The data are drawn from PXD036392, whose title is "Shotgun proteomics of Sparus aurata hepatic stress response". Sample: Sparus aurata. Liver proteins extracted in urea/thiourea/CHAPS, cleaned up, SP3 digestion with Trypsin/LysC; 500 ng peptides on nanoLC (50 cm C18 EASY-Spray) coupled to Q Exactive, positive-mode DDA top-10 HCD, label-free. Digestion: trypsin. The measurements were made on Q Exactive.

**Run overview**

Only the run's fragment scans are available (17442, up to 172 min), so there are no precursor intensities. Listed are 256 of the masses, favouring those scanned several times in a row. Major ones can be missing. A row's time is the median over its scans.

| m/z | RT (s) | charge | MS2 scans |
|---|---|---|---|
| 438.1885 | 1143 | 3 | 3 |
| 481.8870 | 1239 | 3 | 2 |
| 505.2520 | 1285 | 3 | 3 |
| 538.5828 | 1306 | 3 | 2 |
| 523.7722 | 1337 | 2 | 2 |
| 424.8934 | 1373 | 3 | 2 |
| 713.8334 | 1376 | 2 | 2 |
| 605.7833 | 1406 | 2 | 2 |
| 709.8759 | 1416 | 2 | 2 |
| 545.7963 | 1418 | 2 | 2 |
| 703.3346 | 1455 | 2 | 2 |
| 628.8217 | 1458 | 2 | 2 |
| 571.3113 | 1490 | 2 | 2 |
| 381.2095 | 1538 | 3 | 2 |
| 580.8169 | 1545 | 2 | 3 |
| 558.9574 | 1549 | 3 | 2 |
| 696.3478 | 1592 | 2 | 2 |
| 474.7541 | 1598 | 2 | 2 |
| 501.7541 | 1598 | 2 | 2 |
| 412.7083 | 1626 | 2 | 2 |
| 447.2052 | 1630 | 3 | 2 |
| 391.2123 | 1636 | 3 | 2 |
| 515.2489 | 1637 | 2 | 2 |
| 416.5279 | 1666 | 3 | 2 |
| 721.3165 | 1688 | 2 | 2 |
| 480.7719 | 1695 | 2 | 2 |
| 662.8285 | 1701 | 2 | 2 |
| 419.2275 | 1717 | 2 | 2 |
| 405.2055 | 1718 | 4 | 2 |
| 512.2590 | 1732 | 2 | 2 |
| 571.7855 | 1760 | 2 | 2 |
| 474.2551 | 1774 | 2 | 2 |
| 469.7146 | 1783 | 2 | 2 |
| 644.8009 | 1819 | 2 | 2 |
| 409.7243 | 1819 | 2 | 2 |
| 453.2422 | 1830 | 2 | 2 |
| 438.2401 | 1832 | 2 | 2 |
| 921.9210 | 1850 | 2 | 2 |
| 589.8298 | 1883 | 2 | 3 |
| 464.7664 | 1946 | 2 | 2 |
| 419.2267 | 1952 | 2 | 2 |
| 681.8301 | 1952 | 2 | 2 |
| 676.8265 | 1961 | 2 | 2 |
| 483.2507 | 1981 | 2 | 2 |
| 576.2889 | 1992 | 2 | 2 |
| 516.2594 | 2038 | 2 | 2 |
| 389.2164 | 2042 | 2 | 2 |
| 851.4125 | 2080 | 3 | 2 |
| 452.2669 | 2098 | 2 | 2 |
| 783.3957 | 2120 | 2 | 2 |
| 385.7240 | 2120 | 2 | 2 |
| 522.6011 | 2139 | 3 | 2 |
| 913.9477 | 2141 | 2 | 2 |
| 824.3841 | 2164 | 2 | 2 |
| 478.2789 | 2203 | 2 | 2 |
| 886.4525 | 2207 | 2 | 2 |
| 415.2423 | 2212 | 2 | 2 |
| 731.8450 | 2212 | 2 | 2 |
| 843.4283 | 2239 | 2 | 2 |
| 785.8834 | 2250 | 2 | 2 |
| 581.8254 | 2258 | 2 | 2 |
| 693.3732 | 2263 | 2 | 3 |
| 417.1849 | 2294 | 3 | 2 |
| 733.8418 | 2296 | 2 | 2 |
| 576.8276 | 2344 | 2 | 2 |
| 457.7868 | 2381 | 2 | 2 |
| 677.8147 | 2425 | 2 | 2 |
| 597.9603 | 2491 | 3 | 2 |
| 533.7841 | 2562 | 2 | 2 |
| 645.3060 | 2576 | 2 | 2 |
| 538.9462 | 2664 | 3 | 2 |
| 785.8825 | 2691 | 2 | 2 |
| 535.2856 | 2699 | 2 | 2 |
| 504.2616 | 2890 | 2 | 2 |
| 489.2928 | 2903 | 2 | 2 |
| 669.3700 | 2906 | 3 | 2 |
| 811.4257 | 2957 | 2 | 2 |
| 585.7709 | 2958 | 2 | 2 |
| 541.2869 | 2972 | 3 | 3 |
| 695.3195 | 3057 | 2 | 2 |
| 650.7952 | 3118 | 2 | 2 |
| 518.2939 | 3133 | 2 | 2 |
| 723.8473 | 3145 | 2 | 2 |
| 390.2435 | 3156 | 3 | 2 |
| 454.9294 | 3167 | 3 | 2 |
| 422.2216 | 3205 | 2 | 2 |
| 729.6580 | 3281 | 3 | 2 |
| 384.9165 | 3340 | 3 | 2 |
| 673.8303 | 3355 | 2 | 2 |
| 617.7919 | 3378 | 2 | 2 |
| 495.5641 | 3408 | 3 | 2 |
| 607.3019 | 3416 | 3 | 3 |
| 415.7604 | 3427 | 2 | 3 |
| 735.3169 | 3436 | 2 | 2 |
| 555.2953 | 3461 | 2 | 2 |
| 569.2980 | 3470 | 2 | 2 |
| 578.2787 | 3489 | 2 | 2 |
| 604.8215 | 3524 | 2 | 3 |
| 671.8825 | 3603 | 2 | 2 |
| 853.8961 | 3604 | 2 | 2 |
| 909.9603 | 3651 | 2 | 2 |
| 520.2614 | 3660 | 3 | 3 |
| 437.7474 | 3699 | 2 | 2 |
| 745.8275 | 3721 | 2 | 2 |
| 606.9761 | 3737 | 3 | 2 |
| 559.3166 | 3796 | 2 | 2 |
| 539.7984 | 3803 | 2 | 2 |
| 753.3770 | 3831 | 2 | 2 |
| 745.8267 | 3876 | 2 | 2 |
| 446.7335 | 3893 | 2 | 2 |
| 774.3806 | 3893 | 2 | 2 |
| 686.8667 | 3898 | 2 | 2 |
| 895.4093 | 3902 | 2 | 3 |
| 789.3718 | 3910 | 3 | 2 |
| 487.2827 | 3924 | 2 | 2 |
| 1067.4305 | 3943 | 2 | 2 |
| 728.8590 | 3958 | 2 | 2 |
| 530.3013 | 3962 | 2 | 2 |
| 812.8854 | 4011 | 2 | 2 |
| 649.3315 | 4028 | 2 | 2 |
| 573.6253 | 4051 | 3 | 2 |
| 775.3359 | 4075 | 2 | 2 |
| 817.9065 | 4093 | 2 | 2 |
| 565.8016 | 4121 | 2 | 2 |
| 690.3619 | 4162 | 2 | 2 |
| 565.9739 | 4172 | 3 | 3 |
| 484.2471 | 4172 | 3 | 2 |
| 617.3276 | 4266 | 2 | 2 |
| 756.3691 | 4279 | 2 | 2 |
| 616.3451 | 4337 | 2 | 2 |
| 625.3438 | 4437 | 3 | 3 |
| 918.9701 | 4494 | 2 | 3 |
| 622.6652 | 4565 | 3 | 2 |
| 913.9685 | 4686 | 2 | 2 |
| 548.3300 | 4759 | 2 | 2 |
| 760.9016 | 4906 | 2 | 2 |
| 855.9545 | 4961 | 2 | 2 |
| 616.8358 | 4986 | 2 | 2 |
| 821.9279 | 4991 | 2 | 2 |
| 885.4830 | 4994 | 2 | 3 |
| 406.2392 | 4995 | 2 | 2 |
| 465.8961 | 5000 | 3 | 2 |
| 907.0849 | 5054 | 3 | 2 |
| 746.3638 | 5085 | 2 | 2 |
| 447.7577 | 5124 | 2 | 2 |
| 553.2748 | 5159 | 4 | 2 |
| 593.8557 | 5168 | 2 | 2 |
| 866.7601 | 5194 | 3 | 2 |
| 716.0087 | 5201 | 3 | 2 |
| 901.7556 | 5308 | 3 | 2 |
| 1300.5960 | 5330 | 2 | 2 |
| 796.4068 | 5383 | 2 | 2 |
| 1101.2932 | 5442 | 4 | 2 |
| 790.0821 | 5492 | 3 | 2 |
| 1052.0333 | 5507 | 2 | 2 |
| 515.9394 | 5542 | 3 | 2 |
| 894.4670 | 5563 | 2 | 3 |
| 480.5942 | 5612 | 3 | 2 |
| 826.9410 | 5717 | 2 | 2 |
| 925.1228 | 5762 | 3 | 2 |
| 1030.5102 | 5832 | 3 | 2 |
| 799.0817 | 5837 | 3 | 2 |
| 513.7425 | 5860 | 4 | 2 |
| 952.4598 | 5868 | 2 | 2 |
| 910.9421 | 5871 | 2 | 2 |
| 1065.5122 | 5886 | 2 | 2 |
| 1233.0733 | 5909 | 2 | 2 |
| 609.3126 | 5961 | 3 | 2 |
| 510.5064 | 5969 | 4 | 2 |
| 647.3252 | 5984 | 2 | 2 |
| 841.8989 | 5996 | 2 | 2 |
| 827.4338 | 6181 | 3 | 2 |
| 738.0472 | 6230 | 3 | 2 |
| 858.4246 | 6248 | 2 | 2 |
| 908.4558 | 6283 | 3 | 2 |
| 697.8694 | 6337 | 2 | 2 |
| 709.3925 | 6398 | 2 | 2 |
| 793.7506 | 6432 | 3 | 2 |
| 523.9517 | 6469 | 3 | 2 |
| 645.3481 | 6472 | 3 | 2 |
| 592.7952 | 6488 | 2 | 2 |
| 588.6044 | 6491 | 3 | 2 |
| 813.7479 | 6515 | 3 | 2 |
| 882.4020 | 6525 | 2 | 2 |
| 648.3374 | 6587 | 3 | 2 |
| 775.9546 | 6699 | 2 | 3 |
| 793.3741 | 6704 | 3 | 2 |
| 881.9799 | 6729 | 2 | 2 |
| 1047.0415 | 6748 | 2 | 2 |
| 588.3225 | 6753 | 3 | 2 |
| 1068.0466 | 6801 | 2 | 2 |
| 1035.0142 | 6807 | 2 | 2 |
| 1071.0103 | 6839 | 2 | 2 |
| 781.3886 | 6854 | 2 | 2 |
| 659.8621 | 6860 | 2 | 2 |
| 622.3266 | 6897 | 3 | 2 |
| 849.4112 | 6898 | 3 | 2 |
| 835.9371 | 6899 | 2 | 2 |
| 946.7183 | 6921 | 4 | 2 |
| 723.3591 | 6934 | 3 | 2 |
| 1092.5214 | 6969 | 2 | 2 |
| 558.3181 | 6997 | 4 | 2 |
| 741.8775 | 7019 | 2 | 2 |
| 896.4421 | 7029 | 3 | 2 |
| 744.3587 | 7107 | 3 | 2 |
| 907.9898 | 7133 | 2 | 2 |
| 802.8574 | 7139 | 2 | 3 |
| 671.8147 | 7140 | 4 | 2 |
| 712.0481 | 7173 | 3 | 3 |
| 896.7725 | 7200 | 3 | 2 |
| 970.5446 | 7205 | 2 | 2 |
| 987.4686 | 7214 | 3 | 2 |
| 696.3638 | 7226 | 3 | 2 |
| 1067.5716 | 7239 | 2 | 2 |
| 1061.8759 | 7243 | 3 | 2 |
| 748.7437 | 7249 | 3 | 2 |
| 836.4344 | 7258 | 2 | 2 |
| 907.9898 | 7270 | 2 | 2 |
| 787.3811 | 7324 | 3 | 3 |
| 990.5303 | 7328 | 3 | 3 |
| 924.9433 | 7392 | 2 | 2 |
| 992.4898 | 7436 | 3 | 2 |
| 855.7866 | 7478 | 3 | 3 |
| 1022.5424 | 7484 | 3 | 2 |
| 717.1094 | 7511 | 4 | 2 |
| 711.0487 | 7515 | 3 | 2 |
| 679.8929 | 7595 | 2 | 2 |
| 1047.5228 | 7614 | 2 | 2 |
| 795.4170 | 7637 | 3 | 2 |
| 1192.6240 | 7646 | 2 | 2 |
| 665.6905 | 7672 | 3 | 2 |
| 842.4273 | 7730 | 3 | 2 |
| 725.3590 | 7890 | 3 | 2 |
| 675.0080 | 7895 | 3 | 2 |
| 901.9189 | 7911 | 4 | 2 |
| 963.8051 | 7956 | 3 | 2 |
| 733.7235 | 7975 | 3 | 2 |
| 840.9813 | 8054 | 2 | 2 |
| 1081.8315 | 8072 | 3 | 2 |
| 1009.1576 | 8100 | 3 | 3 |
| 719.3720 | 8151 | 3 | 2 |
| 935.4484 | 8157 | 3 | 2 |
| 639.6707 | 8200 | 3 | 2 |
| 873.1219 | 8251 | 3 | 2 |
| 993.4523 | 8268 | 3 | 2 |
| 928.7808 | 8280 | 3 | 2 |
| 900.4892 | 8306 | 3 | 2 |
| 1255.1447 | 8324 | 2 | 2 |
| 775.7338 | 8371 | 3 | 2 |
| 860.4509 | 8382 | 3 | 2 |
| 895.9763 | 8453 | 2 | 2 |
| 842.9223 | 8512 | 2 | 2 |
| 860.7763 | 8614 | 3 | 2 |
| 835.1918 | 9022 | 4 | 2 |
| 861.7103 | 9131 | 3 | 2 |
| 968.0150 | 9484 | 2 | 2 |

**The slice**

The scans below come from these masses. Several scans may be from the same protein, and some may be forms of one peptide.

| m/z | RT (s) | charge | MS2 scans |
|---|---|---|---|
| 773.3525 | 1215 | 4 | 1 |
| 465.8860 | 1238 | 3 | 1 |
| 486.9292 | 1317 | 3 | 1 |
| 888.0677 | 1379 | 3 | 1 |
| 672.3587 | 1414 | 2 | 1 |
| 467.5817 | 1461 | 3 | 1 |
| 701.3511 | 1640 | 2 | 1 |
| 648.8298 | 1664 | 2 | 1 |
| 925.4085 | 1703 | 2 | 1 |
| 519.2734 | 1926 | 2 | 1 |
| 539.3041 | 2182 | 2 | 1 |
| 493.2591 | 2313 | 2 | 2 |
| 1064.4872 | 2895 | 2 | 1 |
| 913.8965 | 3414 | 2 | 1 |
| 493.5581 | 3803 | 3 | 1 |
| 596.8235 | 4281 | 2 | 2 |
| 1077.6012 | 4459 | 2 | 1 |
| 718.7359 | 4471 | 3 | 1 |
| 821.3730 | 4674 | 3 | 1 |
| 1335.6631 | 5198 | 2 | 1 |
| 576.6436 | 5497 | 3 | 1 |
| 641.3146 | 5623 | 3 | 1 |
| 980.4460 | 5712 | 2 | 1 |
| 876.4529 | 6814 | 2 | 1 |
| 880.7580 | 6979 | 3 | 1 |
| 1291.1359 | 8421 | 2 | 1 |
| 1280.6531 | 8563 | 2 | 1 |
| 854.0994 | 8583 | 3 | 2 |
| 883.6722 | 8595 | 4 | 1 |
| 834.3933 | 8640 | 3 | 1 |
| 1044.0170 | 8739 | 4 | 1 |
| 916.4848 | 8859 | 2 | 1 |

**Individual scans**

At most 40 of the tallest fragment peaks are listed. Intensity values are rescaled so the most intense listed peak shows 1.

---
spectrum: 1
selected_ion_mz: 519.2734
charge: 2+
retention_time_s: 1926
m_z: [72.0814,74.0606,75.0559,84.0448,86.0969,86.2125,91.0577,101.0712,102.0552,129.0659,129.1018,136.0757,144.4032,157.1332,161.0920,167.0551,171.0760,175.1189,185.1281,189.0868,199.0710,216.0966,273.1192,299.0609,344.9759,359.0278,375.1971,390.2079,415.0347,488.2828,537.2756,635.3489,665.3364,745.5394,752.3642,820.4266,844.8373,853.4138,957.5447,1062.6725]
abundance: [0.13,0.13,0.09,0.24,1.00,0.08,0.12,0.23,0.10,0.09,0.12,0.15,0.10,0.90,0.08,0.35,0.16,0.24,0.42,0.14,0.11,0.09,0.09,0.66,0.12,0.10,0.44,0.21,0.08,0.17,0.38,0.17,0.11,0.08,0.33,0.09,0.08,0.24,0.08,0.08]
Peak labels:
- y1 +R, 175.1189
- y3 +QS, 390.2079
- y4 +F, 537.2756
- y5 +Q, 665.3364
- y6 +S, 752.3642
- y7 +T, 853.4138
- b2 +AL, 185.1281
- a2, 157.1332
- int(TS-CO), 161.0920
- int(TS-H2O), 171.0760
- int(TS), 189.0868
- int(SQ), 216.0966
- Imm-T, 74.0606
- Imm-Q-NH3, 84.0448
- Imm-L/I, 86.0969
- Imm-Q, 101.0712
Possible sequences:
1) ALTSQFQSR, 99%

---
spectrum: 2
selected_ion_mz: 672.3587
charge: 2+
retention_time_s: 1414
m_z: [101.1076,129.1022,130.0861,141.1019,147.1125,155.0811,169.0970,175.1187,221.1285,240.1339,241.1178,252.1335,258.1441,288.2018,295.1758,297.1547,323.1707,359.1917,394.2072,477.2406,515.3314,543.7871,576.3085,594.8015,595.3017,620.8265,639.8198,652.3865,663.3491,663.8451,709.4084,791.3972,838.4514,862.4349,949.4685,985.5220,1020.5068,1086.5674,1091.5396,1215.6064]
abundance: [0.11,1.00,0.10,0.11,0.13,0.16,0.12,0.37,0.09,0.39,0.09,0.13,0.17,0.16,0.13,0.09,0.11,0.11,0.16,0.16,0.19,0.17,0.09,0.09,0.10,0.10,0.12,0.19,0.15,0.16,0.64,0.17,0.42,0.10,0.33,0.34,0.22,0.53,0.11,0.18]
Peak labels:
- y1 +R, 175.1187
- y2 +L, 288.2018
- y4 +QV, 515.3314
- y5 +H, 652.3865
- y6 +G, 709.4084
- y7 +E, 838.4514
- y8 +F, 985.5220
- y9 +T, 1086.5674
- y9++, 543.7871
- y10 +E, 1215.6064
- b2 +KE, 258.1441
- b3 +T, 359.1917
- b2-H2O, 240.1339
- b2-NH3, 241.1178
- a1, 101.1076
- prec-H2O++, 663.3491
- prec-NH3++, 663.8451
Possible sequences:
1) KETFEGHQVLR, 99%

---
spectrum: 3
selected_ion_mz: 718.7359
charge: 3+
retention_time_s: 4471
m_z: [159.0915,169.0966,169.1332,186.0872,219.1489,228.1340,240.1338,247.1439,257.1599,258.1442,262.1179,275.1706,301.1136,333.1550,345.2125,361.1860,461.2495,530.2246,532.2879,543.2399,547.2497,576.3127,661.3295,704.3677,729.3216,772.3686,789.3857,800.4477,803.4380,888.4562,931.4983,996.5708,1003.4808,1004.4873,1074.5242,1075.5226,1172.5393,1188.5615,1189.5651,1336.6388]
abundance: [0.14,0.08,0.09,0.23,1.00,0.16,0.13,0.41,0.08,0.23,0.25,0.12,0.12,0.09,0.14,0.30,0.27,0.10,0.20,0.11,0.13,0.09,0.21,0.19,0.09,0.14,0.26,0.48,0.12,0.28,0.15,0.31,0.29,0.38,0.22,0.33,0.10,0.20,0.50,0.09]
Peak labels:
- y3 +PTK, 345.2125
- y8, 800.4477
- y10 +PV, 996.5708
- b2 +AP, 169.0966
- b3 +A, 240.1338
- b7, 576.3127
- b8 +Q, 704.3677
- b9 +V, 803.4380
- b10 +Q, 931.4983
Possible sequences:
1) APAPAPAQVQVQPVPGSITPTK, 90%
Probable second peptide in the scan: VFNADVQEAWQK (2+, m/z 717.85): b2 247.1439, y2 275.1706, b3 361.1860, y3 461.2495, y4 532.2879, b5 547.2497, y5 661.3295, y6 789.3857, y7 888.4562, y8 1003.4808, y9 1074.5242, y10 1188.5615

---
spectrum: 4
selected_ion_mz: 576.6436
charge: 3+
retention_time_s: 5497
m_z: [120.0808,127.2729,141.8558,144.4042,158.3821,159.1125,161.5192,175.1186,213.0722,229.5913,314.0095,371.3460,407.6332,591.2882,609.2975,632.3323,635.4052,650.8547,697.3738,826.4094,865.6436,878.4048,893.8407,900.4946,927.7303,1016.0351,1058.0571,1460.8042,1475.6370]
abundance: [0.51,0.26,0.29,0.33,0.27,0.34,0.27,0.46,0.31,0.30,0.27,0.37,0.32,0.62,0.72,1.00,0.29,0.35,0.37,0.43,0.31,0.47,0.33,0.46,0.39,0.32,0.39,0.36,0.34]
Peak labels: none made
Possible sequences: none found

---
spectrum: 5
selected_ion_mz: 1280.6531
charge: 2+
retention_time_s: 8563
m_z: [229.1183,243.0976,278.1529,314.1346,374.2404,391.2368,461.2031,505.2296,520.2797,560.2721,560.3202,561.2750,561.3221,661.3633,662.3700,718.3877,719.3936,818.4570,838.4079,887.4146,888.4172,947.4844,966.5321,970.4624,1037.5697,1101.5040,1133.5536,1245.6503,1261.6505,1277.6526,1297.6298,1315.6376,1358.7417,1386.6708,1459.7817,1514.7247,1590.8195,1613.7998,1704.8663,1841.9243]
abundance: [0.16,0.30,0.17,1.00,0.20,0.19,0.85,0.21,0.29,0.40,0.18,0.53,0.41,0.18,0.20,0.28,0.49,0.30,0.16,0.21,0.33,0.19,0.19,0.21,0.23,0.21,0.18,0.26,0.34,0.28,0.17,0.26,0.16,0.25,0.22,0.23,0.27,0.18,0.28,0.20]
Peak labels:
- y2 +MK, 278.1529
- y3 +L, 391.2368
- y4 +E, 520.2797
- y8, 947.4844
- y11 +AQV, 1245.6503
- y12 +L, 1358.7417
- y13 +T, 1459.7817
- y14 +M, 1590.8195
- y15 +N, 1704.8663
- y16 +H, 1841.9243
- b2 +LD, 229.1183
- b4 +EF, 505.2296
- b8, 970.4624
- b9 +M, 1101.5040
- b11 +TL, 1315.6376
- b12 +A, 1386.6708
- b13 +Q, 1514.7247
- b14 +V, 1613.7998
- b7-H2O, 838.4079
- b11-H2O, 1297.6298
- b20-NH3++, 1133.5536
Possible sequences:
1) LDEFITHNMTLAQVNEAIELMK, 90%

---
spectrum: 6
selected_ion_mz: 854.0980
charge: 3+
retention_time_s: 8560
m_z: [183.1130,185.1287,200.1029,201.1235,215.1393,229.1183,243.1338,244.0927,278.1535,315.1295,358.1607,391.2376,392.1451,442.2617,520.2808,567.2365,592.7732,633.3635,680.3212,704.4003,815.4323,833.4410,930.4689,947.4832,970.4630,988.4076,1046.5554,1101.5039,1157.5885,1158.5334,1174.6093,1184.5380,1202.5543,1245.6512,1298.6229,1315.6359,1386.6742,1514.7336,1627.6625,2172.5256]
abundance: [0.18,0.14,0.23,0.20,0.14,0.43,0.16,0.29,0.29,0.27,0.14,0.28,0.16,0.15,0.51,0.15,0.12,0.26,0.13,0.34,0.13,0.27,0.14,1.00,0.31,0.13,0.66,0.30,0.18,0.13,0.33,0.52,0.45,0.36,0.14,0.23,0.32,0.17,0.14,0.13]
Same neutral mass as scan 5, in a different charge state and at about the same time. The peaks in common include that scan's b11, b12, b13, y2, y3, y4, y8 and y11.
Peak labels:
- y2 +MK, 278.1535
- y3 +L, 391.2376
- y4 +E, 520.2808
- y5 +I, 633.3635
- y6 +A, 704.4003
- y7 +E, 833.4410
- y8 +N, 947.4832
- y9 +V, 1046.5554
- y10 +Q, 1174.6093
- y11 +A, 1245.6512
- b2 +LD, 229.1183
- b3 +E, 358.1607
- b8, 970.4630
- b9 +M, 1101.5039
- b10 +T, 1202.5543
- b11 +L, 1315.6359
- b12 +A, 1386.6742
- b13 +Q, 1514.7336
- y7-H2O, 815.4323
- y8-NH3, 930.4689
- y10-NH3, 1157.5885
- b10-H2O, 1184.5380
- b10-H2O++, 592.7732
- a2, 201.1235
- int(LA), 185.1287
- int(AQ), 200.1029
- int(IT), 215.1393
- int(IE), 243.1338
- int(NE), 244.0927
- int(NEA), 315.1295
- int(DEF), 392.1451
Possible sequences:
1) LDEFITHNMTLAQVNEAIELMK, 99%

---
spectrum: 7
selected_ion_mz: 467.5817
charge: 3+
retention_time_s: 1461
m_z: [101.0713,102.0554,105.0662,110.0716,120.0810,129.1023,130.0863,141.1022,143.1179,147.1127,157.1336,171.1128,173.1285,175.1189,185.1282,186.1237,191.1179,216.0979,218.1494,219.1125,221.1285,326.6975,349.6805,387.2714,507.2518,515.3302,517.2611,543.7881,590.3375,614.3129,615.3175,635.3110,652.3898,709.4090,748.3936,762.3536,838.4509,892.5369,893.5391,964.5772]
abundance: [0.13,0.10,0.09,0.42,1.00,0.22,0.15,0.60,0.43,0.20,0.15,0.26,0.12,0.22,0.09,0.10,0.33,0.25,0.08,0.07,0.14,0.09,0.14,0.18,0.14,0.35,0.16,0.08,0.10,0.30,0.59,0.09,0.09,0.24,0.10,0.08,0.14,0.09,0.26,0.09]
Relative to scan 2, the neutral mass is about 57.02 Da heavier. Shared peaks include scan 2's y1, y4, y5, y6, y7 and y9++.
Peak labels:
- y1 +R, 175.1189
- y3 +VL, 387.2714
- y4 +Q, 515.3302
- y5 +H, 652.3898
- y5++, 326.6975
- y6 +G, 709.4090
- y7 +E, 838.4509
- y9++ +TF, 543.7881
- b2 +GK, 186.1237
- Imm-Q, 101.0713
- Imm-E, 102.0554
- Imm-H, 110.0716
- Imm-F, 120.0810
Possible sequences:
1) GKETFEGHQVLR, 99%

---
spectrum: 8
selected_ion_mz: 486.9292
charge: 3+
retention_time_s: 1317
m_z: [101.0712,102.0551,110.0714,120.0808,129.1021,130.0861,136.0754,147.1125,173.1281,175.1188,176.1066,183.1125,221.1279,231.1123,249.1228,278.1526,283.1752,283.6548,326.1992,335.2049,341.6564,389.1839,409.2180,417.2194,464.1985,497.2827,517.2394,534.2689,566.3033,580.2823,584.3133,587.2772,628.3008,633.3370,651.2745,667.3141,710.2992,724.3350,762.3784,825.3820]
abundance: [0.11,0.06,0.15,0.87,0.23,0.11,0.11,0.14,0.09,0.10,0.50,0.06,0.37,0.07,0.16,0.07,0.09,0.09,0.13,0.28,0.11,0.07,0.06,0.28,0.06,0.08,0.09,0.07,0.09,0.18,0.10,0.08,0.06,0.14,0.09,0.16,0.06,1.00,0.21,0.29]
Peak labels:
- y1 +K, 147.1125
- y2 +M, 278.1526
- y4 +QQ, 534.2689
- y5 +V, 633.3370
- y6 +E, 762.3784
- b4, 497.2827
- b5 +S, 584.3133
- y1-H2O, 129.1021
- y1-NH3, 130.0861
- y3-NH3, 389.1839
- y4-NH3, 517.2394
- b5-H2O, 566.3033
- b5-H2O++, 283.6548
- Imm-Q, 101.0712
- Imm-E, 102.0551
Possible sequences:
1) RKPDSIEVQQMK, 99%
Probable second peptide in the scan: FTGSYGQGR (2+, m/z 486.73): y1 175.1188, b2 249.1228, y4 417.2194, y5 580.2823, y6 667.3141, y7 724.3350, y8 825.3820

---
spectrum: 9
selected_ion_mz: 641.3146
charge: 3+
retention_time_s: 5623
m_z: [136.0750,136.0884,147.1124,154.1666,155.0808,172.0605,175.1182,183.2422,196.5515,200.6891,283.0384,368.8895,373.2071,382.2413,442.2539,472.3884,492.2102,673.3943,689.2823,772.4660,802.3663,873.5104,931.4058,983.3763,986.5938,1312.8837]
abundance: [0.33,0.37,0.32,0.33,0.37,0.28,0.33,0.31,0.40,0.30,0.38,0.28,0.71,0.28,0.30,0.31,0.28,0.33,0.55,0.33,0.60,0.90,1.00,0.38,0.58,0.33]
Peak labels:
- y1 +K, 147.1124
- y3 +PE, 373.2071
- b6, 689.2823
- b7 +L, 802.3663
- b8 +E, 931.4058
Possible sequences:
1) RSNESDLEVIQMFPEK, 90%

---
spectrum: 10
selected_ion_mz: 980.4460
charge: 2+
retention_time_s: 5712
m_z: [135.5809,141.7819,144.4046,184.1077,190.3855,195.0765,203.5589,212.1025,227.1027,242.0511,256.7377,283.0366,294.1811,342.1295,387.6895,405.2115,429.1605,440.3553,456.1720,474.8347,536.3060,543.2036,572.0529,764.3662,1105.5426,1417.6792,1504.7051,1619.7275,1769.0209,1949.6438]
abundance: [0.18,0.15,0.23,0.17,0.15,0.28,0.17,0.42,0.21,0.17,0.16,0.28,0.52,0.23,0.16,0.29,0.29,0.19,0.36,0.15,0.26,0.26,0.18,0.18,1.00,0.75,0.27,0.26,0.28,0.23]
Peak labels:
- y2 +FK, 294.1811
- y4 +IE, 536.3060
- y9, 1105.5426
- y12 +PNT, 1417.6792
- y13 +S, 1504.7051
- y14 +D, 1619.7275
- b2 +NP, 212.1025
- b4 +ED, 456.1720
- b5 +S, 543.2036
- y3-H2O, 405.2115
- b2-NH3, 195.0765
- a2, 184.1077
- int(PE), 227.1027
- int(PED), 342.1295
- int(PEDS), 429.1605
Possible sequences:
1) NPEDSPNTPDDLEIEFK, 90%

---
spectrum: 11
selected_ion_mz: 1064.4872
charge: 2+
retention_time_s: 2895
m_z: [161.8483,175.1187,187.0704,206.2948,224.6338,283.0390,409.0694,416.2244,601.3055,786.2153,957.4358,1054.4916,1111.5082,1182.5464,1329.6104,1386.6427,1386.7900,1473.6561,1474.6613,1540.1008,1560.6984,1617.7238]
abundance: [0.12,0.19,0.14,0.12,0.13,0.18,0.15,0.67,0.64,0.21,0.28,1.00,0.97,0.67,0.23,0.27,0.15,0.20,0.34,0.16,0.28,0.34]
Peak labels:
- y1 +R, 175.1187
- y4 +P[Oxidation]GA, 416.2244
- y6 +GQ, 601.3055
- y10, 957.4358
- y11 +P, 1054.4916
- y12 +G, 1111.5082
- y13 +A, 1182.5464
- y14 +F, 1329.6104
- y15 +G, 1386.6427
- y16 +S, 1473.6561
- y17 +S, 1560.6984
- y18 +G, 1617.7238
- b2 +GE, 187.0704
- y16 isotope, 1474.6613
Possible sequences:
1) GEVGPAGSSGFAGPP[Oxidation]GADGQP[Oxidation]GAR, 70%

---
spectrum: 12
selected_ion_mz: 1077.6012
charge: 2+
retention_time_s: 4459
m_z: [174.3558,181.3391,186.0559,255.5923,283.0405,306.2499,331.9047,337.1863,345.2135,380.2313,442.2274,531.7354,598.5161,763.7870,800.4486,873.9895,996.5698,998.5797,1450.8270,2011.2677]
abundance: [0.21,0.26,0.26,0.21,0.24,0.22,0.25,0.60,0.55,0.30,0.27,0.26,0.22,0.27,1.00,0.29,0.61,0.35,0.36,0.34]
Same neutral mass as scan 3, in a different charge state and at about the same time. Shared peaks include scan 3's y3, y8 and y10.
Peak labels:
- y3 +PTK, 345.2135
- y8, 800.4486
- y10 +PV, 996.5698
- y14, 1450.8270
- y17++ +PAQ, 873.9895
- b4, 337.1863
Possible sequences:
1) APAPAPAQVQVQPVPGSITPTK, 90%

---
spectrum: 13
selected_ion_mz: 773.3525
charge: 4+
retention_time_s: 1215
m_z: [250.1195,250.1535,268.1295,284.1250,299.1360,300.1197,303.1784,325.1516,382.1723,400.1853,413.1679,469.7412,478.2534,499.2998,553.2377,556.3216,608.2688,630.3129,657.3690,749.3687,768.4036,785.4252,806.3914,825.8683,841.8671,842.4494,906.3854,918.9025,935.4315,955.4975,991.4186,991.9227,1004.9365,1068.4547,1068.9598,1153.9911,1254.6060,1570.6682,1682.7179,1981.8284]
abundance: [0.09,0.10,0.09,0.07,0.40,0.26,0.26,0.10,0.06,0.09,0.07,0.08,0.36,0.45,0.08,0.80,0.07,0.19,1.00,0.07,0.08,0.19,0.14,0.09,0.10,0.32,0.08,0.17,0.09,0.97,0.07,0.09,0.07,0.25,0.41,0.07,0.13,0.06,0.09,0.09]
Peak labels:
- y3 +GAR, 303.1784
- y5 +PV, 499.2998
- y5++, 250.1535
- y6 +G, 556.3216
- y7 +T, 657.3690
- y8 +Q, 785.4252
- y9 +G, 842.4494
- y10 +P[Oxidation], 955.4975
- y10++, 478.2534
- y13 +P[Oxidation]GE, 1254.6060
- b3 +GP[Oxidation]P, 268.1295
- b4 +G, 325.1516
- b7 +P[Oxidation]P[Oxidation]G, 608.2688
- b18++, 825.8683
- b20++ +GE, 918.9025
- b23++ +P[Oxidation]GE, 1068.4547
- y8-NH3, 768.4036
- y10-NH3++, 469.7412
- b3-H2O, 250.1195
- int(GP[Oxidation]P[Oxidation]), 284.1250
- int(P[Oxidation]GQ), 299.1360
- int(GEP[Oxidation]), 300.1197
- int(P[Oxidation]GQT), 400.1853
- int(P[Oxidation]GEP[Oxidation]), 413.1679
- b23++ isotope, 1068.9598
Possible sequences:
1) GP[Oxidation]PGP[Oxidation]P[Oxidation]GPP[Oxidation]GSQGHTGHAGEP[Oxidation]GEP[Oxidation]GQTGPVGAR, 30%

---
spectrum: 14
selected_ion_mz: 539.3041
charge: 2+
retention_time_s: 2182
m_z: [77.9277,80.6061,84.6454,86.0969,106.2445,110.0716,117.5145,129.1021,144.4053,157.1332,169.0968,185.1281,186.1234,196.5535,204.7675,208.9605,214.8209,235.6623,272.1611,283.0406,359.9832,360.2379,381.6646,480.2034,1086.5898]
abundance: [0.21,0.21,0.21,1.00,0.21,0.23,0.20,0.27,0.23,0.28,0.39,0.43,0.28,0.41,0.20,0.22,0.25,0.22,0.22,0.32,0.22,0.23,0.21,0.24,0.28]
Peak labels: none made
Possible sequences: unassigned

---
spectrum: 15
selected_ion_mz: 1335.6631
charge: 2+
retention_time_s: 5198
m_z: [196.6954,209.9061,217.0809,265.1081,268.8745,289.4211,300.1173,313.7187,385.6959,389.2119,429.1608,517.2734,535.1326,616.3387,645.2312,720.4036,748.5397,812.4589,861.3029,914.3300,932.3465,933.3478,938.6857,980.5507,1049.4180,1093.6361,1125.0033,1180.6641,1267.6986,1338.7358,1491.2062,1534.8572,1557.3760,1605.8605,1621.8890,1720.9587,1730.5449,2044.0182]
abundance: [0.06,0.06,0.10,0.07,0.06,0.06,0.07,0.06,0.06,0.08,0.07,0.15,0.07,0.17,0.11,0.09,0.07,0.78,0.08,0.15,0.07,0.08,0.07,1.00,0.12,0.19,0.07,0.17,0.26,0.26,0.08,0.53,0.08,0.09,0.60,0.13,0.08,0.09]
Peak labels:
- y3 +QNK, 389.2119
- y4 +Q, 517.2734
- y5 +V, 616.3387
- y7 +PV, 812.4589
- y9 +PA, 980.5507
- y10 +L, 1093.6361
- y11 +S, 1180.6641
- y12 +S, 1267.6986
- y13 +A, 1338.7358
- y15 +PV, 1534.8572
- y16 +S, 1621.8890
- y17 +V, 1720.9587
- b2 +SE, 217.0809
- b10, 1049.4180
- b6-H2O, 645.2312
- b8-H2O, 861.3029
- b9-H2O, 932.3465
- b9-H2O isotope, 933.3478
Possible sequences:
1) SESETEDTAVSPVASSLPAPVVQQNK, 99%

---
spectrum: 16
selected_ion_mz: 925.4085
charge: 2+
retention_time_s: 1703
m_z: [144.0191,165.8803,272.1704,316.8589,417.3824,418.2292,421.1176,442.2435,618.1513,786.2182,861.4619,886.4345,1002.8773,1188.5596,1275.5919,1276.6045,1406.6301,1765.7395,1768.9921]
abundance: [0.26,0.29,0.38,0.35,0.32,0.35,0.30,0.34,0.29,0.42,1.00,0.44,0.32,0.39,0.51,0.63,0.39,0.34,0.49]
Peak labels:
- y2 +PR, 272.1704
- y8, 886.4345
- y12, 1188.5596
- y13 +S, 1275.5919
- y14 +M, 1406.6301
- y13 isotope, 1276.6045
Possible sequences:
1) GGSNQMSGSSAGLDNNTPR, 90%

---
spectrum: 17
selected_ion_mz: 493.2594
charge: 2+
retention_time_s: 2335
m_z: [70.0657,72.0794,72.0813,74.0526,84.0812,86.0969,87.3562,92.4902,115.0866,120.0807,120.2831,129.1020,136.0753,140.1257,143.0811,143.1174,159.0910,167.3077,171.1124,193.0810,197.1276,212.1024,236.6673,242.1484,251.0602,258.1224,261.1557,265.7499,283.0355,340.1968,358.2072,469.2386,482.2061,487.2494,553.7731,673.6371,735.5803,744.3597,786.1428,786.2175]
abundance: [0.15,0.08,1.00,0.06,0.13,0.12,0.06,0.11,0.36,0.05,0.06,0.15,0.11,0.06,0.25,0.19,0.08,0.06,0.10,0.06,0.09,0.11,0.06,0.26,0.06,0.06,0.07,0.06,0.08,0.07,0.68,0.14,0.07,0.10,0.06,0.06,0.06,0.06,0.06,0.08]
Peak labels:
- y2 +NK, 261.1557
- y3 +P, 358.2072
- y4 +E, 487.2494
- y6 +AW, 744.3597
- b2 +AA, 143.0811
- b3 +V, 242.1484
- y1-H2O, 129.1020
- y3-H2O, 340.1968
- y4-H2O, 469.2386
- a2, 115.0866
- int(AV-CO), 143.1174
- int(AV), 171.1124
- int(PN), 212.1024
- int(AW), 258.1224
- Imm-P, 70.0657
- Imm-V, 72.0813
- Imm-K-NH3, 84.0812
- Imm-W, 159.0910
Possible sequences:
1) AAVAWEPNK, 99%

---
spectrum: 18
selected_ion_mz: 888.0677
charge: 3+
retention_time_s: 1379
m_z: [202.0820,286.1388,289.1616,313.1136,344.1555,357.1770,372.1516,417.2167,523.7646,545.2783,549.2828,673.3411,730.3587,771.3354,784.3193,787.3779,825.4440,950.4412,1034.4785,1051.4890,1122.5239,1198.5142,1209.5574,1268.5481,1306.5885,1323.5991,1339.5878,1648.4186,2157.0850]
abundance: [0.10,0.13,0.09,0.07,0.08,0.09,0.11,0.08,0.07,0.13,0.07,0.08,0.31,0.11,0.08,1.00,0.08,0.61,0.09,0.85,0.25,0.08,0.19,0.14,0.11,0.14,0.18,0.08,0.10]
Peak labels:
- y2 +NR, 289.1616
- y3 +Q, 417.2167
- y4 +Q, 545.2783
- y5 +Q, 673.3411
- y6 +G, 730.3587
- y7 +G, 787.3779
- y8 +Y, 950.4412
- y9 +T, 1051.4890
- y10 +A, 1122.5239
- y11 +S, 1209.5574
- y12 +N, 1323.5991
- b3 +IDG, 286.1388
- b4 +A, 357.1770
- b14, 1268.5481
- b15 +A, 1339.5878
- int(NS), 202.0820
- int(AANS), 344.1555
Possible sequences:
1) IDGAGAGSHSSQEAANSATYGGQQQNR, 99%

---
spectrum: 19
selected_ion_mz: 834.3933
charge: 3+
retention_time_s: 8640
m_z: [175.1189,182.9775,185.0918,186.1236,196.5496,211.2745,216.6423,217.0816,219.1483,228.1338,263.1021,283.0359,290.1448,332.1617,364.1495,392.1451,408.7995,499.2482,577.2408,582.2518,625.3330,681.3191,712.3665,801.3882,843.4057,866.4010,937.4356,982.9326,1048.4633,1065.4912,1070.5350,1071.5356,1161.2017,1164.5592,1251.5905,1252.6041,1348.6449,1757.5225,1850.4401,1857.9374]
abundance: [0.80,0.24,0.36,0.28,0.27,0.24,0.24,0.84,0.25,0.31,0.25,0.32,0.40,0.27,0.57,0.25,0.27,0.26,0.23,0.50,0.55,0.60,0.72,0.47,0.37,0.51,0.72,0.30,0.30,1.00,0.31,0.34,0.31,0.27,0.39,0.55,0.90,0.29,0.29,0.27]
Peak labels:
- y1 +R, 175.1189
- y2 +D, 290.1448
- y4 +YE, 582.2518
- y5 +V, 681.3191
- y7 +NA, 866.4010
- y8 +A, 937.4356
- y9 +Q, 1065.4912
- y10 +V, 1164.5592
- y11 +S, 1251.5905
- y12 +P, 1348.6449
- b2 +SE, 217.0816
- b3 +F, 364.1495
- y5-H2O++, 332.1617
- y9-NH3, 1048.4633
- int(PS), 185.0918
- int(VQ), 228.1338
- int(DF), 263.1021
- int(EDF), 392.1451
- y11 isotope, 1252.6041
Possible sequences:
1) SEFVEDFIWPSVQANAVYEDR, 99%
Probable second peptide in the scan: TGKPDPGEVFRDPPFQFNTMNLMSPFSFK (4+, m/z 833.66): b5 499.2482, y5 625.3330, y6 712.3665, y7 843.4057, y9 1070.5350

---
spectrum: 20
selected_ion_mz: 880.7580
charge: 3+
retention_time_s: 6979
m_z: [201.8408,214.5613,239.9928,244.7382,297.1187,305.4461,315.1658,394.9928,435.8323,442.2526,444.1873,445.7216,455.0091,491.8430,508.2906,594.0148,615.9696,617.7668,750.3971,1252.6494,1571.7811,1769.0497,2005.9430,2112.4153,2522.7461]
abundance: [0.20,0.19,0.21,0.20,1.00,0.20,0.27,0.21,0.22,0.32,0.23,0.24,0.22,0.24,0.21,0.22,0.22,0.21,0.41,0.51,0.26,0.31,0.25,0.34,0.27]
Peak labels:
- y6, 750.3971
- y11, 1252.6494
- b3 +[Gln->pyro-Glu]-QGQ, 297.1187
- b4 +F, 444.1873
Possible sequences:
1) [Gln->pyro-Glu]-QGQFSNPETPGYVGFANLPNQVHR, 60%

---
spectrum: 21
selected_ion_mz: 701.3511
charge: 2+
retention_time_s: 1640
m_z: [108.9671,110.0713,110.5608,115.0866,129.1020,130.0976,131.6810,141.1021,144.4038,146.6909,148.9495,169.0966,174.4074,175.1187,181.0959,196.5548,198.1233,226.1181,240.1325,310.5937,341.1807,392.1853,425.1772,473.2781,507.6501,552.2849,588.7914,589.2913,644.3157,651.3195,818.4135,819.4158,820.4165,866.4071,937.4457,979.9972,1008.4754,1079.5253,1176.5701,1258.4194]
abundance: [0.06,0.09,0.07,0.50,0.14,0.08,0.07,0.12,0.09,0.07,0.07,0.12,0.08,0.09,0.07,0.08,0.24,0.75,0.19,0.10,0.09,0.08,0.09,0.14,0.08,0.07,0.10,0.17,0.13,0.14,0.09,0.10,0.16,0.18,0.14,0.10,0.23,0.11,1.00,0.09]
Peak labels:
- y1 +R, 175.1187
- y5, 651.3195
- y7 +TN, 866.4071
- y8 +A, 937.4457
- y9 +A, 1008.4754
- y10 +A, 1079.5253
- y11 +P, 1176.5701
- y11++, 588.7914
- b2 +PQ, 226.1181
- y12-NH3++, 644.3157
- a2, 198.1233
- int(PA-CO), 141.1021
- int(PA), 169.0966
- int(PAA), 240.1325
Possible sequences:
1) PQPAAATNFNSQR, 90%

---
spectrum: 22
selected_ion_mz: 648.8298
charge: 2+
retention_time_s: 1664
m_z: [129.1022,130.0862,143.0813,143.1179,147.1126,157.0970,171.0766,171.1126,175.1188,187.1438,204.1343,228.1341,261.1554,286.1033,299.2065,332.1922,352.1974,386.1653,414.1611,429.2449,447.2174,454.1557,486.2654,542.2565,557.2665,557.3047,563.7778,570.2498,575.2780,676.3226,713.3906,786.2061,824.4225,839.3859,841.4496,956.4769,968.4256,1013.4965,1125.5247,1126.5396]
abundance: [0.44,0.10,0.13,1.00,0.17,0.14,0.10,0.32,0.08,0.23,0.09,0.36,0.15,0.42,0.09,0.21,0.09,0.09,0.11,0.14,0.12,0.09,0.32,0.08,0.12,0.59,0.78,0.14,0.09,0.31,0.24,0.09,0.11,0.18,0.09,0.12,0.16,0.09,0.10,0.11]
Peak labels:
- y1 +K, 147.1126
- y2 +G, 204.1343
- y3 +G, 261.1554
- y4 +A, 332.1922
- y5 +P, 429.2449
- y6 +G, 486.2654
- y7 +A, 557.3047
- y9 +GV, 713.3906
- y10 +Q, 841.4496
- y11 +D, 956.4769
- y12 +G, 1013.4965
- y13 +P[Oxidation], 1126.5396
- y13++, 563.7778
- b2 +GI, 171.1126
- y1-H2O, 129.1022
- y1-NH3, 130.0862
- y10-NH3, 824.4225
- a2, 143.1179
- int(P[Oxidation]G-CO), 143.0813
- int(GV), 157.0970
- int(P[Oxidation]G), 171.0766
- int(GVA), 228.1341
- int(P[Oxidation]GD), 286.1033
- int(P[Oxidation]GDQ), 414.1611
- int(P[Oxidation]GDQGV), 570.2498
Possible sequences:
1) GIP[Oxidation]GDQGVAGPAGGK, 90%

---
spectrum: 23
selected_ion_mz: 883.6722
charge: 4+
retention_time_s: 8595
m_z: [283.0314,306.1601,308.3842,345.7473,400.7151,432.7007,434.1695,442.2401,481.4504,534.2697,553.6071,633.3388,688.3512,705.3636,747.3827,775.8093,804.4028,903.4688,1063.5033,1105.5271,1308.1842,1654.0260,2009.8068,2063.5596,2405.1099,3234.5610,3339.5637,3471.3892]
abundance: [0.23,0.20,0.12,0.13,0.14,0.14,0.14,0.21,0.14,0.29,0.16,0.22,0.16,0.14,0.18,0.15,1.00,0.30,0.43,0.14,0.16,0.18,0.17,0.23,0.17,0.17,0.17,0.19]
Peak labels:
- y2 +MR, 306.1601
- y4 +EV, 534.2697
- y5 +V, 633.3388
- y6 +N, 747.3827
- y7 +G, 804.4028
- y8 +V, 903.4688
- y9 +C[Carbamidomethyl], 1063.5033
- b6, 705.3636
- b12++, 688.3512
- b31-H2O, 3339.5637
Possible sequences:
1) DHNKPINQVLSEMTGGGVDFSLEC[Carbamidomethyl]VGNVEVMR, 90%

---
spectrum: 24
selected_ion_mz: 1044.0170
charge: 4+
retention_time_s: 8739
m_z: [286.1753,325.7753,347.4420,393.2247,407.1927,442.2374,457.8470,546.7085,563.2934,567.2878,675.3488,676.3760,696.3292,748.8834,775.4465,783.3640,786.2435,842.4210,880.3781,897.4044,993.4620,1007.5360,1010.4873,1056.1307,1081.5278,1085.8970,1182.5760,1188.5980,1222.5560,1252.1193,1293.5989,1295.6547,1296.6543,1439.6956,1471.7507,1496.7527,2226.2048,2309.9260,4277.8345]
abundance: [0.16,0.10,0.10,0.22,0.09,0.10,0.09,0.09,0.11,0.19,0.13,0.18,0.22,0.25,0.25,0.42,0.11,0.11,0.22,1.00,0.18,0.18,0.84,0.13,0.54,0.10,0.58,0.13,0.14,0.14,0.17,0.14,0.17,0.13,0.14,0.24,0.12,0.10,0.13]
Peak labels:
- y3 +FAR, 393.2247
- y5 +SS, 567.2878
- y6 +E, 696.3292
- y7 +S, 783.3640
- y8 +N, 897.4044
- y9 +L, 1010.4873
- y10 +A, 1081.5278
- y11 +T, 1182.5760
- y12 +I, 1295.6547
- b7, 676.3760
- b8 +V, 775.4465
- b10 +TM, 1007.5360
- b13++ +LDN, 675.3488
- b14 +F, 1496.7527
- b14++, 748.8834
- b27++, 1439.6956
- y8-NH3, 880.3781
- y9-NH3, 993.4620
- int(AIT), 286.1753
- int(PTNLH), 563.2934
- y12 isotope, 1296.6543
Possible sequences:
1) AALPSHVVTMLDNFPTNLHPMSQFSAAITALNSESSFAR, 90%

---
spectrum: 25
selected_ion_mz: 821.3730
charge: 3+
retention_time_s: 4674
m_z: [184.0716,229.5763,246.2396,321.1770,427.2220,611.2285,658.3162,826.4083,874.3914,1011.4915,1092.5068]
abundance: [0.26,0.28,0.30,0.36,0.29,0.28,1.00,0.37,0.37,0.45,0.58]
Peak labels:
- y3 +SSK, 321.1770
- y7, 874.3914
- y9 +AF, 1092.5068
- b7, 658.3162
- b9 +PA, 826.4083
- b11 +AN, 1011.4915
Possible sequences:
1) KGESNAAPAANNNMAFDQYFSSK, 90%

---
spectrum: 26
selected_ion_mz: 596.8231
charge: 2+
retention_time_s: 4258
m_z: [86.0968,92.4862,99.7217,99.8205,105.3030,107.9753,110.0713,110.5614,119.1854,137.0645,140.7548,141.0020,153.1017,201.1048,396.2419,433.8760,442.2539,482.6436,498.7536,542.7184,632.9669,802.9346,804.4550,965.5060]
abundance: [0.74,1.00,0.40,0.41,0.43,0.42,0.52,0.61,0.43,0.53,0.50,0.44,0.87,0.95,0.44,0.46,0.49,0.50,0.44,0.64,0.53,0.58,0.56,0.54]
Peak labels: none made
Possible sequences: none found

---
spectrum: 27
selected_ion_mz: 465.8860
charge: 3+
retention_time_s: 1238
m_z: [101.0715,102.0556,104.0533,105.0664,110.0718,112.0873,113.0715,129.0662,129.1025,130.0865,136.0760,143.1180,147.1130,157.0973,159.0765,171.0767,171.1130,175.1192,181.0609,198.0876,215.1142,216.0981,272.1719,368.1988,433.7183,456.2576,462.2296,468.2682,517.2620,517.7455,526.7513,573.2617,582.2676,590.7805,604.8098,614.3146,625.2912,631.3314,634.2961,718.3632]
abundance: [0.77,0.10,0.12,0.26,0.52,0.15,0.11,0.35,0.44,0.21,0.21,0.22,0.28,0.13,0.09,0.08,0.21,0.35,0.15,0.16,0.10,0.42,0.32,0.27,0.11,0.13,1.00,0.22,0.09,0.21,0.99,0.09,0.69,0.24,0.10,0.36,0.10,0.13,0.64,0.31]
Peak labels:
- y1 +R, 175.1192
- y2 +P, 272.1719
- y6++, 368.1988
- y7++ +M, 433.7183
- y8++ +G, 462.2296
- y9++ +E, 526.7513
- y10++ +Q, 590.7805
- y11++ +S, 634.2961
- b2 +GA, 129.0662
- b3 +S, 216.0981
- y4-NH3, 468.2682
- y5-NH3, 631.3314
- y6-NH3, 718.3632
- y9-H2O++, 517.7455
- y10-NH3++, 582.2676
- y11-H2O++, 625.2912
- b3-H2O, 198.0876
- a2, 101.0715
- int(AS), 159.0765
- Imm-E, 102.0556
- Imm-M, 104.0533
- Imm-R-NH3, 112.0873
- Imm-Y, 136.0760
Possible sequences:
1) GASQEGMSYGRPR, 99%

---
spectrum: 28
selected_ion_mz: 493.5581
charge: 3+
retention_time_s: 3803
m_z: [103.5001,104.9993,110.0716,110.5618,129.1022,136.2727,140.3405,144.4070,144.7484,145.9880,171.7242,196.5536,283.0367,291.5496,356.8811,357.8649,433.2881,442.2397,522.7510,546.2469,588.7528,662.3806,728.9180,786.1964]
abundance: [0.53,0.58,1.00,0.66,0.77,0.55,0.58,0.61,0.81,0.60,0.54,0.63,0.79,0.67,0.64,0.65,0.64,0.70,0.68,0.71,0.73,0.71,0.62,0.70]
Peak labels:
- y9++, 546.2469
- y1-H2O, 129.1022
Possible sequences:
1) KC[Carbamidomethyl]VNTFGSFMC[Carbamidomethyl]K, 60%

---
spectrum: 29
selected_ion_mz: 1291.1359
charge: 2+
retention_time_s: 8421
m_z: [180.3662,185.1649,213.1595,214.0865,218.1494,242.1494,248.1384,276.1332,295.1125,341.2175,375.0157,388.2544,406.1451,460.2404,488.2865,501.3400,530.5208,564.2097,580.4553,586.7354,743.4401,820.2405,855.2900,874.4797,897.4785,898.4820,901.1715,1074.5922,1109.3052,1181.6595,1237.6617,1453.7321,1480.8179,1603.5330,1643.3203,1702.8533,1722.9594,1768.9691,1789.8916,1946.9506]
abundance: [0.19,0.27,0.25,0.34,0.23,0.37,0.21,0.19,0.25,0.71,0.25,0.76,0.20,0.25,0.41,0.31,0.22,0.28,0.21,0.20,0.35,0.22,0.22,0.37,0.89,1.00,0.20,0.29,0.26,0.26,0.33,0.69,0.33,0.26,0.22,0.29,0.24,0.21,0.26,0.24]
Peak labels:
- y2 +AK, 218.1494
- y4 +AV, 388.2544
- y5 +I, 501.3400
- y7 +NQ, 743.4401
- y8 +M, 874.4797
- y10 +TV, 1074.5922
- y11 +Y, 1237.6617
- y13 +SE, 1453.7321
- y18, 1946.9506
- b2 +VL, 213.1595
- b3 +Q, 341.2175
- b4 +F, 488.2865
- a2, 185.1649
- int(AVA), 242.1494
Possible sequences:
1) VLQFM[Oxidation]GTSTFSEYTVMNQIAVAK, 99%

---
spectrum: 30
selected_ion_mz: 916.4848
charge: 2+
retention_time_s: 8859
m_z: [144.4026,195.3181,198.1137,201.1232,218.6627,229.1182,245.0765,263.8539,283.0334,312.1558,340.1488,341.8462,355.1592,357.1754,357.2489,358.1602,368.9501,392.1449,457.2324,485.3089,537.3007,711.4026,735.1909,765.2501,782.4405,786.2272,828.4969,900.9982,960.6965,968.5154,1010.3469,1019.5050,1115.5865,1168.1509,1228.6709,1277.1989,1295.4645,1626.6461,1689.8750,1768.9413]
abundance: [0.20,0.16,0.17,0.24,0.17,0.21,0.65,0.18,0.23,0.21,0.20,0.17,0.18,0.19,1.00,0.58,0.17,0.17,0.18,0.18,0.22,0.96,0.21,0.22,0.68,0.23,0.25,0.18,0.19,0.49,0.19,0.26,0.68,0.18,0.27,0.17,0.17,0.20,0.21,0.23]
Peak labels:
- y3 +PLK, 357.2489
- y5 +GA, 485.3089
- y7 +PE, 711.4026
- y8 +A, 782.4405
- y9 +W, 968.5154
- y10 +F, 1115.5865
- y11 +I, 1228.6709
- b2 +ED, 245.0765
- b3 +L, 358.1602
- b4 +V, 457.2324
- b3-H2O, 340.1488
- int(DL-CO), 201.1232
- int(DL), 229.1182
- int(APEG), 355.1592
Possible sequences:
1) EDLVFIFWAPEGAPLK, 99%

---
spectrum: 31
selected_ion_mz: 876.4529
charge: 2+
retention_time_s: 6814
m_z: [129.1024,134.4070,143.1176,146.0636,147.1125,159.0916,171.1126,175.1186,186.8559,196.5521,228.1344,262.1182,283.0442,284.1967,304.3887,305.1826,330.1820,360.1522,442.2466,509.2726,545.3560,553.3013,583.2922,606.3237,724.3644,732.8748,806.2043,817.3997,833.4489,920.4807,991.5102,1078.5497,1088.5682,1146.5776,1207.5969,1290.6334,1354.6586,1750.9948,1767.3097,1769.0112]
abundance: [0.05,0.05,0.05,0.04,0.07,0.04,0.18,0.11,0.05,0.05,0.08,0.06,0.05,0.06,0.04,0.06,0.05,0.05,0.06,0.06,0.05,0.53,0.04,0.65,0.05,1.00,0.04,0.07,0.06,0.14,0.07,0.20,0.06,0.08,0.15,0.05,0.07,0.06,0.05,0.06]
Peak labels:
- y1 +K, 147.1125
- y3 +SA, 305.1826
- y5 +GF, 509.2726
- y6 +P, 606.3237
- y8 +NL, 833.4489
- y9 +S, 920.4807
- y10 +A, 991.5102
- y11 +S, 1078.5497
- y12 +E, 1207.5969
- y13 +F, 1354.6586
- b2 +VA, 171.1126
- b3 +L, 284.1967
- b11, 1146.5776
- y1-H2O, 129.1024
- a2, 143.1176
- int(LN), 228.1344
- int(NF), 262.1182
- int(SASN), 360.1522
Possible sequences:
1) VALNFESASNLPGFSAK, 99%

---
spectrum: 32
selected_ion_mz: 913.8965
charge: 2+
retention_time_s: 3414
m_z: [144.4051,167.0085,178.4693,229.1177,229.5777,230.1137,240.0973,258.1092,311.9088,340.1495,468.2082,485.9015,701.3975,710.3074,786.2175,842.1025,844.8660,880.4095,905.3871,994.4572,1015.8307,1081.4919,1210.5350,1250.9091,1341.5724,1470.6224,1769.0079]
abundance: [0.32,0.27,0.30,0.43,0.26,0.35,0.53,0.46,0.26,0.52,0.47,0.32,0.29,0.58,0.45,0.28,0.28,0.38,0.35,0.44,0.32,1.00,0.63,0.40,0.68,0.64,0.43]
Peak labels:
- y5, 710.3074
- y7 +GL, 880.4095
- y8 +N, 994.4572
- y9 +S, 1081.4919
- y10 +E, 1210.5350
- y11 +M, 1341.5724
- y12 +E, 1470.6224
- b2 +QE, 258.1092
- b2-H2O, 240.0973
- b3-NH3, 340.1495
- b4-H2O, 468.2082
- a2, 230.1137
- prec-NH3++, 905.3871
- int(EV), 229.1177
Possible sequences:
1) QEVEMESNGLYQEDR, 99%

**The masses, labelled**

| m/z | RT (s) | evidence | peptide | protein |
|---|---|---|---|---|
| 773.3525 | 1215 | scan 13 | GP[Oxidation]PGP[Oxidation]P[Oxidation]GPP[Oxidation]GSQGHTGHAGEP[Oxidation]GEP[Oxidation]GQTGPVGAR (only a guess) | COL1A2, if the peptide is right |
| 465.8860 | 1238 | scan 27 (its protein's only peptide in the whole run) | GASQEGMSYGRPR | TAGLN (rests on one peptide) |
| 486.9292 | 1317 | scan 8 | RKPDSIEVQQMK | EZR |
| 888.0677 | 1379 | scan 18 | IDGAGAGSHSSQEAANSATYGGQQQNR | XRN1 |
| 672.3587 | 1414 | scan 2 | KETFEGHQVLR | CPA1 |
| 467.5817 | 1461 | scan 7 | GKETFEGHQVLR | CPA1 |
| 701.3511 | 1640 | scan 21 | PQPAAATNFNSQR | XRN1 |
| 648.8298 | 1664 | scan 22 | GIP[Oxidation]GDQGVAGPAGGK | COL1A2 |
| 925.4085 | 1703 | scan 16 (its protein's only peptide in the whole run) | GGSNQMSGSSAGLDNNTPR | mia2 (rests on one peptide) |
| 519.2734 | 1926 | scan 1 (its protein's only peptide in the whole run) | ALTSQFQSR | sri (rests on one peptide) |
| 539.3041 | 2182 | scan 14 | unassigned | - |
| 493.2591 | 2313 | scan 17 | AAVAWEPNK | Alcohol dehydrogenase 1 (A0A671WN04) |
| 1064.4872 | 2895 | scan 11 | GEVGPAGSSGFAGPP[Oxidation]GADGQP[Oxidation]GAR (uncertain) | COL1A2, if the peptide is right |
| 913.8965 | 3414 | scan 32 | QEVEMESNGLYQEDR | stbd1 |
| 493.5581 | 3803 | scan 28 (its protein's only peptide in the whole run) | KC[Carbamidomethyl]VNTFGSFMC[Carbamidomethyl]K (uncertain) | Nephronectin a (A0A671U584), if the peptide is right (rests on one peptide) |
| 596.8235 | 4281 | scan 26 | unassigned | - |
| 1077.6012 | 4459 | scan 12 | APAPAPAQVQVQPVPGSITPTK | TES |
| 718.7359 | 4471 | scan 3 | APAPAPAQVQVQPVPGSITPTK | TES |
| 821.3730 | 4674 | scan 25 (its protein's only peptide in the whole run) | KGESNAAPAANNNMAFDQYFSSK | DAB2 (rests on one peptide) |
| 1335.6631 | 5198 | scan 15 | SESETEDTAVSPVASSLPAPVVQQNK | AIFM1 |
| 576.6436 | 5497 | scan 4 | unassigned | - |
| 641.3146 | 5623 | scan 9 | RSNESDLEVIQMFPEK | AIFM1 |
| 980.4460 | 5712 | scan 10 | NPEDSPNTPDDLEIEFK | ASS1 |
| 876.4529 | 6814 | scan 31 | VALNFESASNLPGFSAK | CASP3 |
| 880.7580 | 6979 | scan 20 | [Gln->pyro-Glu]-QGQFSNPETPGYVGFANLPNQVHR (uncertain) | SEPTIN2, if the peptide is right |
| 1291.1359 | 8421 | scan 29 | VLQFM[Oxidation]GTSTFSEYTVMNQIAVAK | Alcohol dehydrogenase 1 (A0A671WN04) |
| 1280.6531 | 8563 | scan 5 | LDEFITHNMTLAQVNEAIELMK | Alcohol dehydrogenase 1 (A0A671WN04) |
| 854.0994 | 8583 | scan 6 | LDEFITHNMTLAQVNEAIELMK | Alcohol dehydrogenase 1 (A0A671WN04) |
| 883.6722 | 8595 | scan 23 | DHNKPINQVLSEMTGGGVDFSLEC[Carbamidomethyl]VGNVEVMR | Alcohol dehydrogenase 1 (A0A671WN04) |
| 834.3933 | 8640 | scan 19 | SEFVEDFIWPSVQANAVYEDR | ASS1 |
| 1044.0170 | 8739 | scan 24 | AALPSHVVTMLDNFPTNLHPMSQFSAAITALNSESSFAR | Citrate synthase (A0A0B4KJH3) |
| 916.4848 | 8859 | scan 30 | EDLVFIFWAPEGAPLK | CFL2 |

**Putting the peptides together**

- Scans 2 and 7: 2 peptides of Carboxypeptidase A1 (CPA1, A0A671V294). These scans cover residues 16-27 of its 424 residues.
- Scans 5, 6, 17, 23 and 29: 4 peptides of Alcohol dehydrogenase 1 (LOC115566466, A0A671WN04). These scans cover residues 12-20, 139-161, 247-278 and 343-364 of its 398 residues.
- Scans 9 and 15: 2 peptides of Apoptosis-inducing factor 1, mitochondrial (AIFM1, A0A671W916). These scans cover residues 527-542 and 735-760 of its 816 residues.
- Scans 10 and 19: 2 peptides of Argininosuccinate synthase (ASS1, A0A671YST2). These scans cover residues 65-85 and 211-227 of its 412 residues.
- Scans 18 and 21: 2 peptides of 5'-3' exoribonuclease 1 (XRN1, A0A671WJG2). These scans cover residues 1176-1188 and 1366-1392 of its 1670 residues.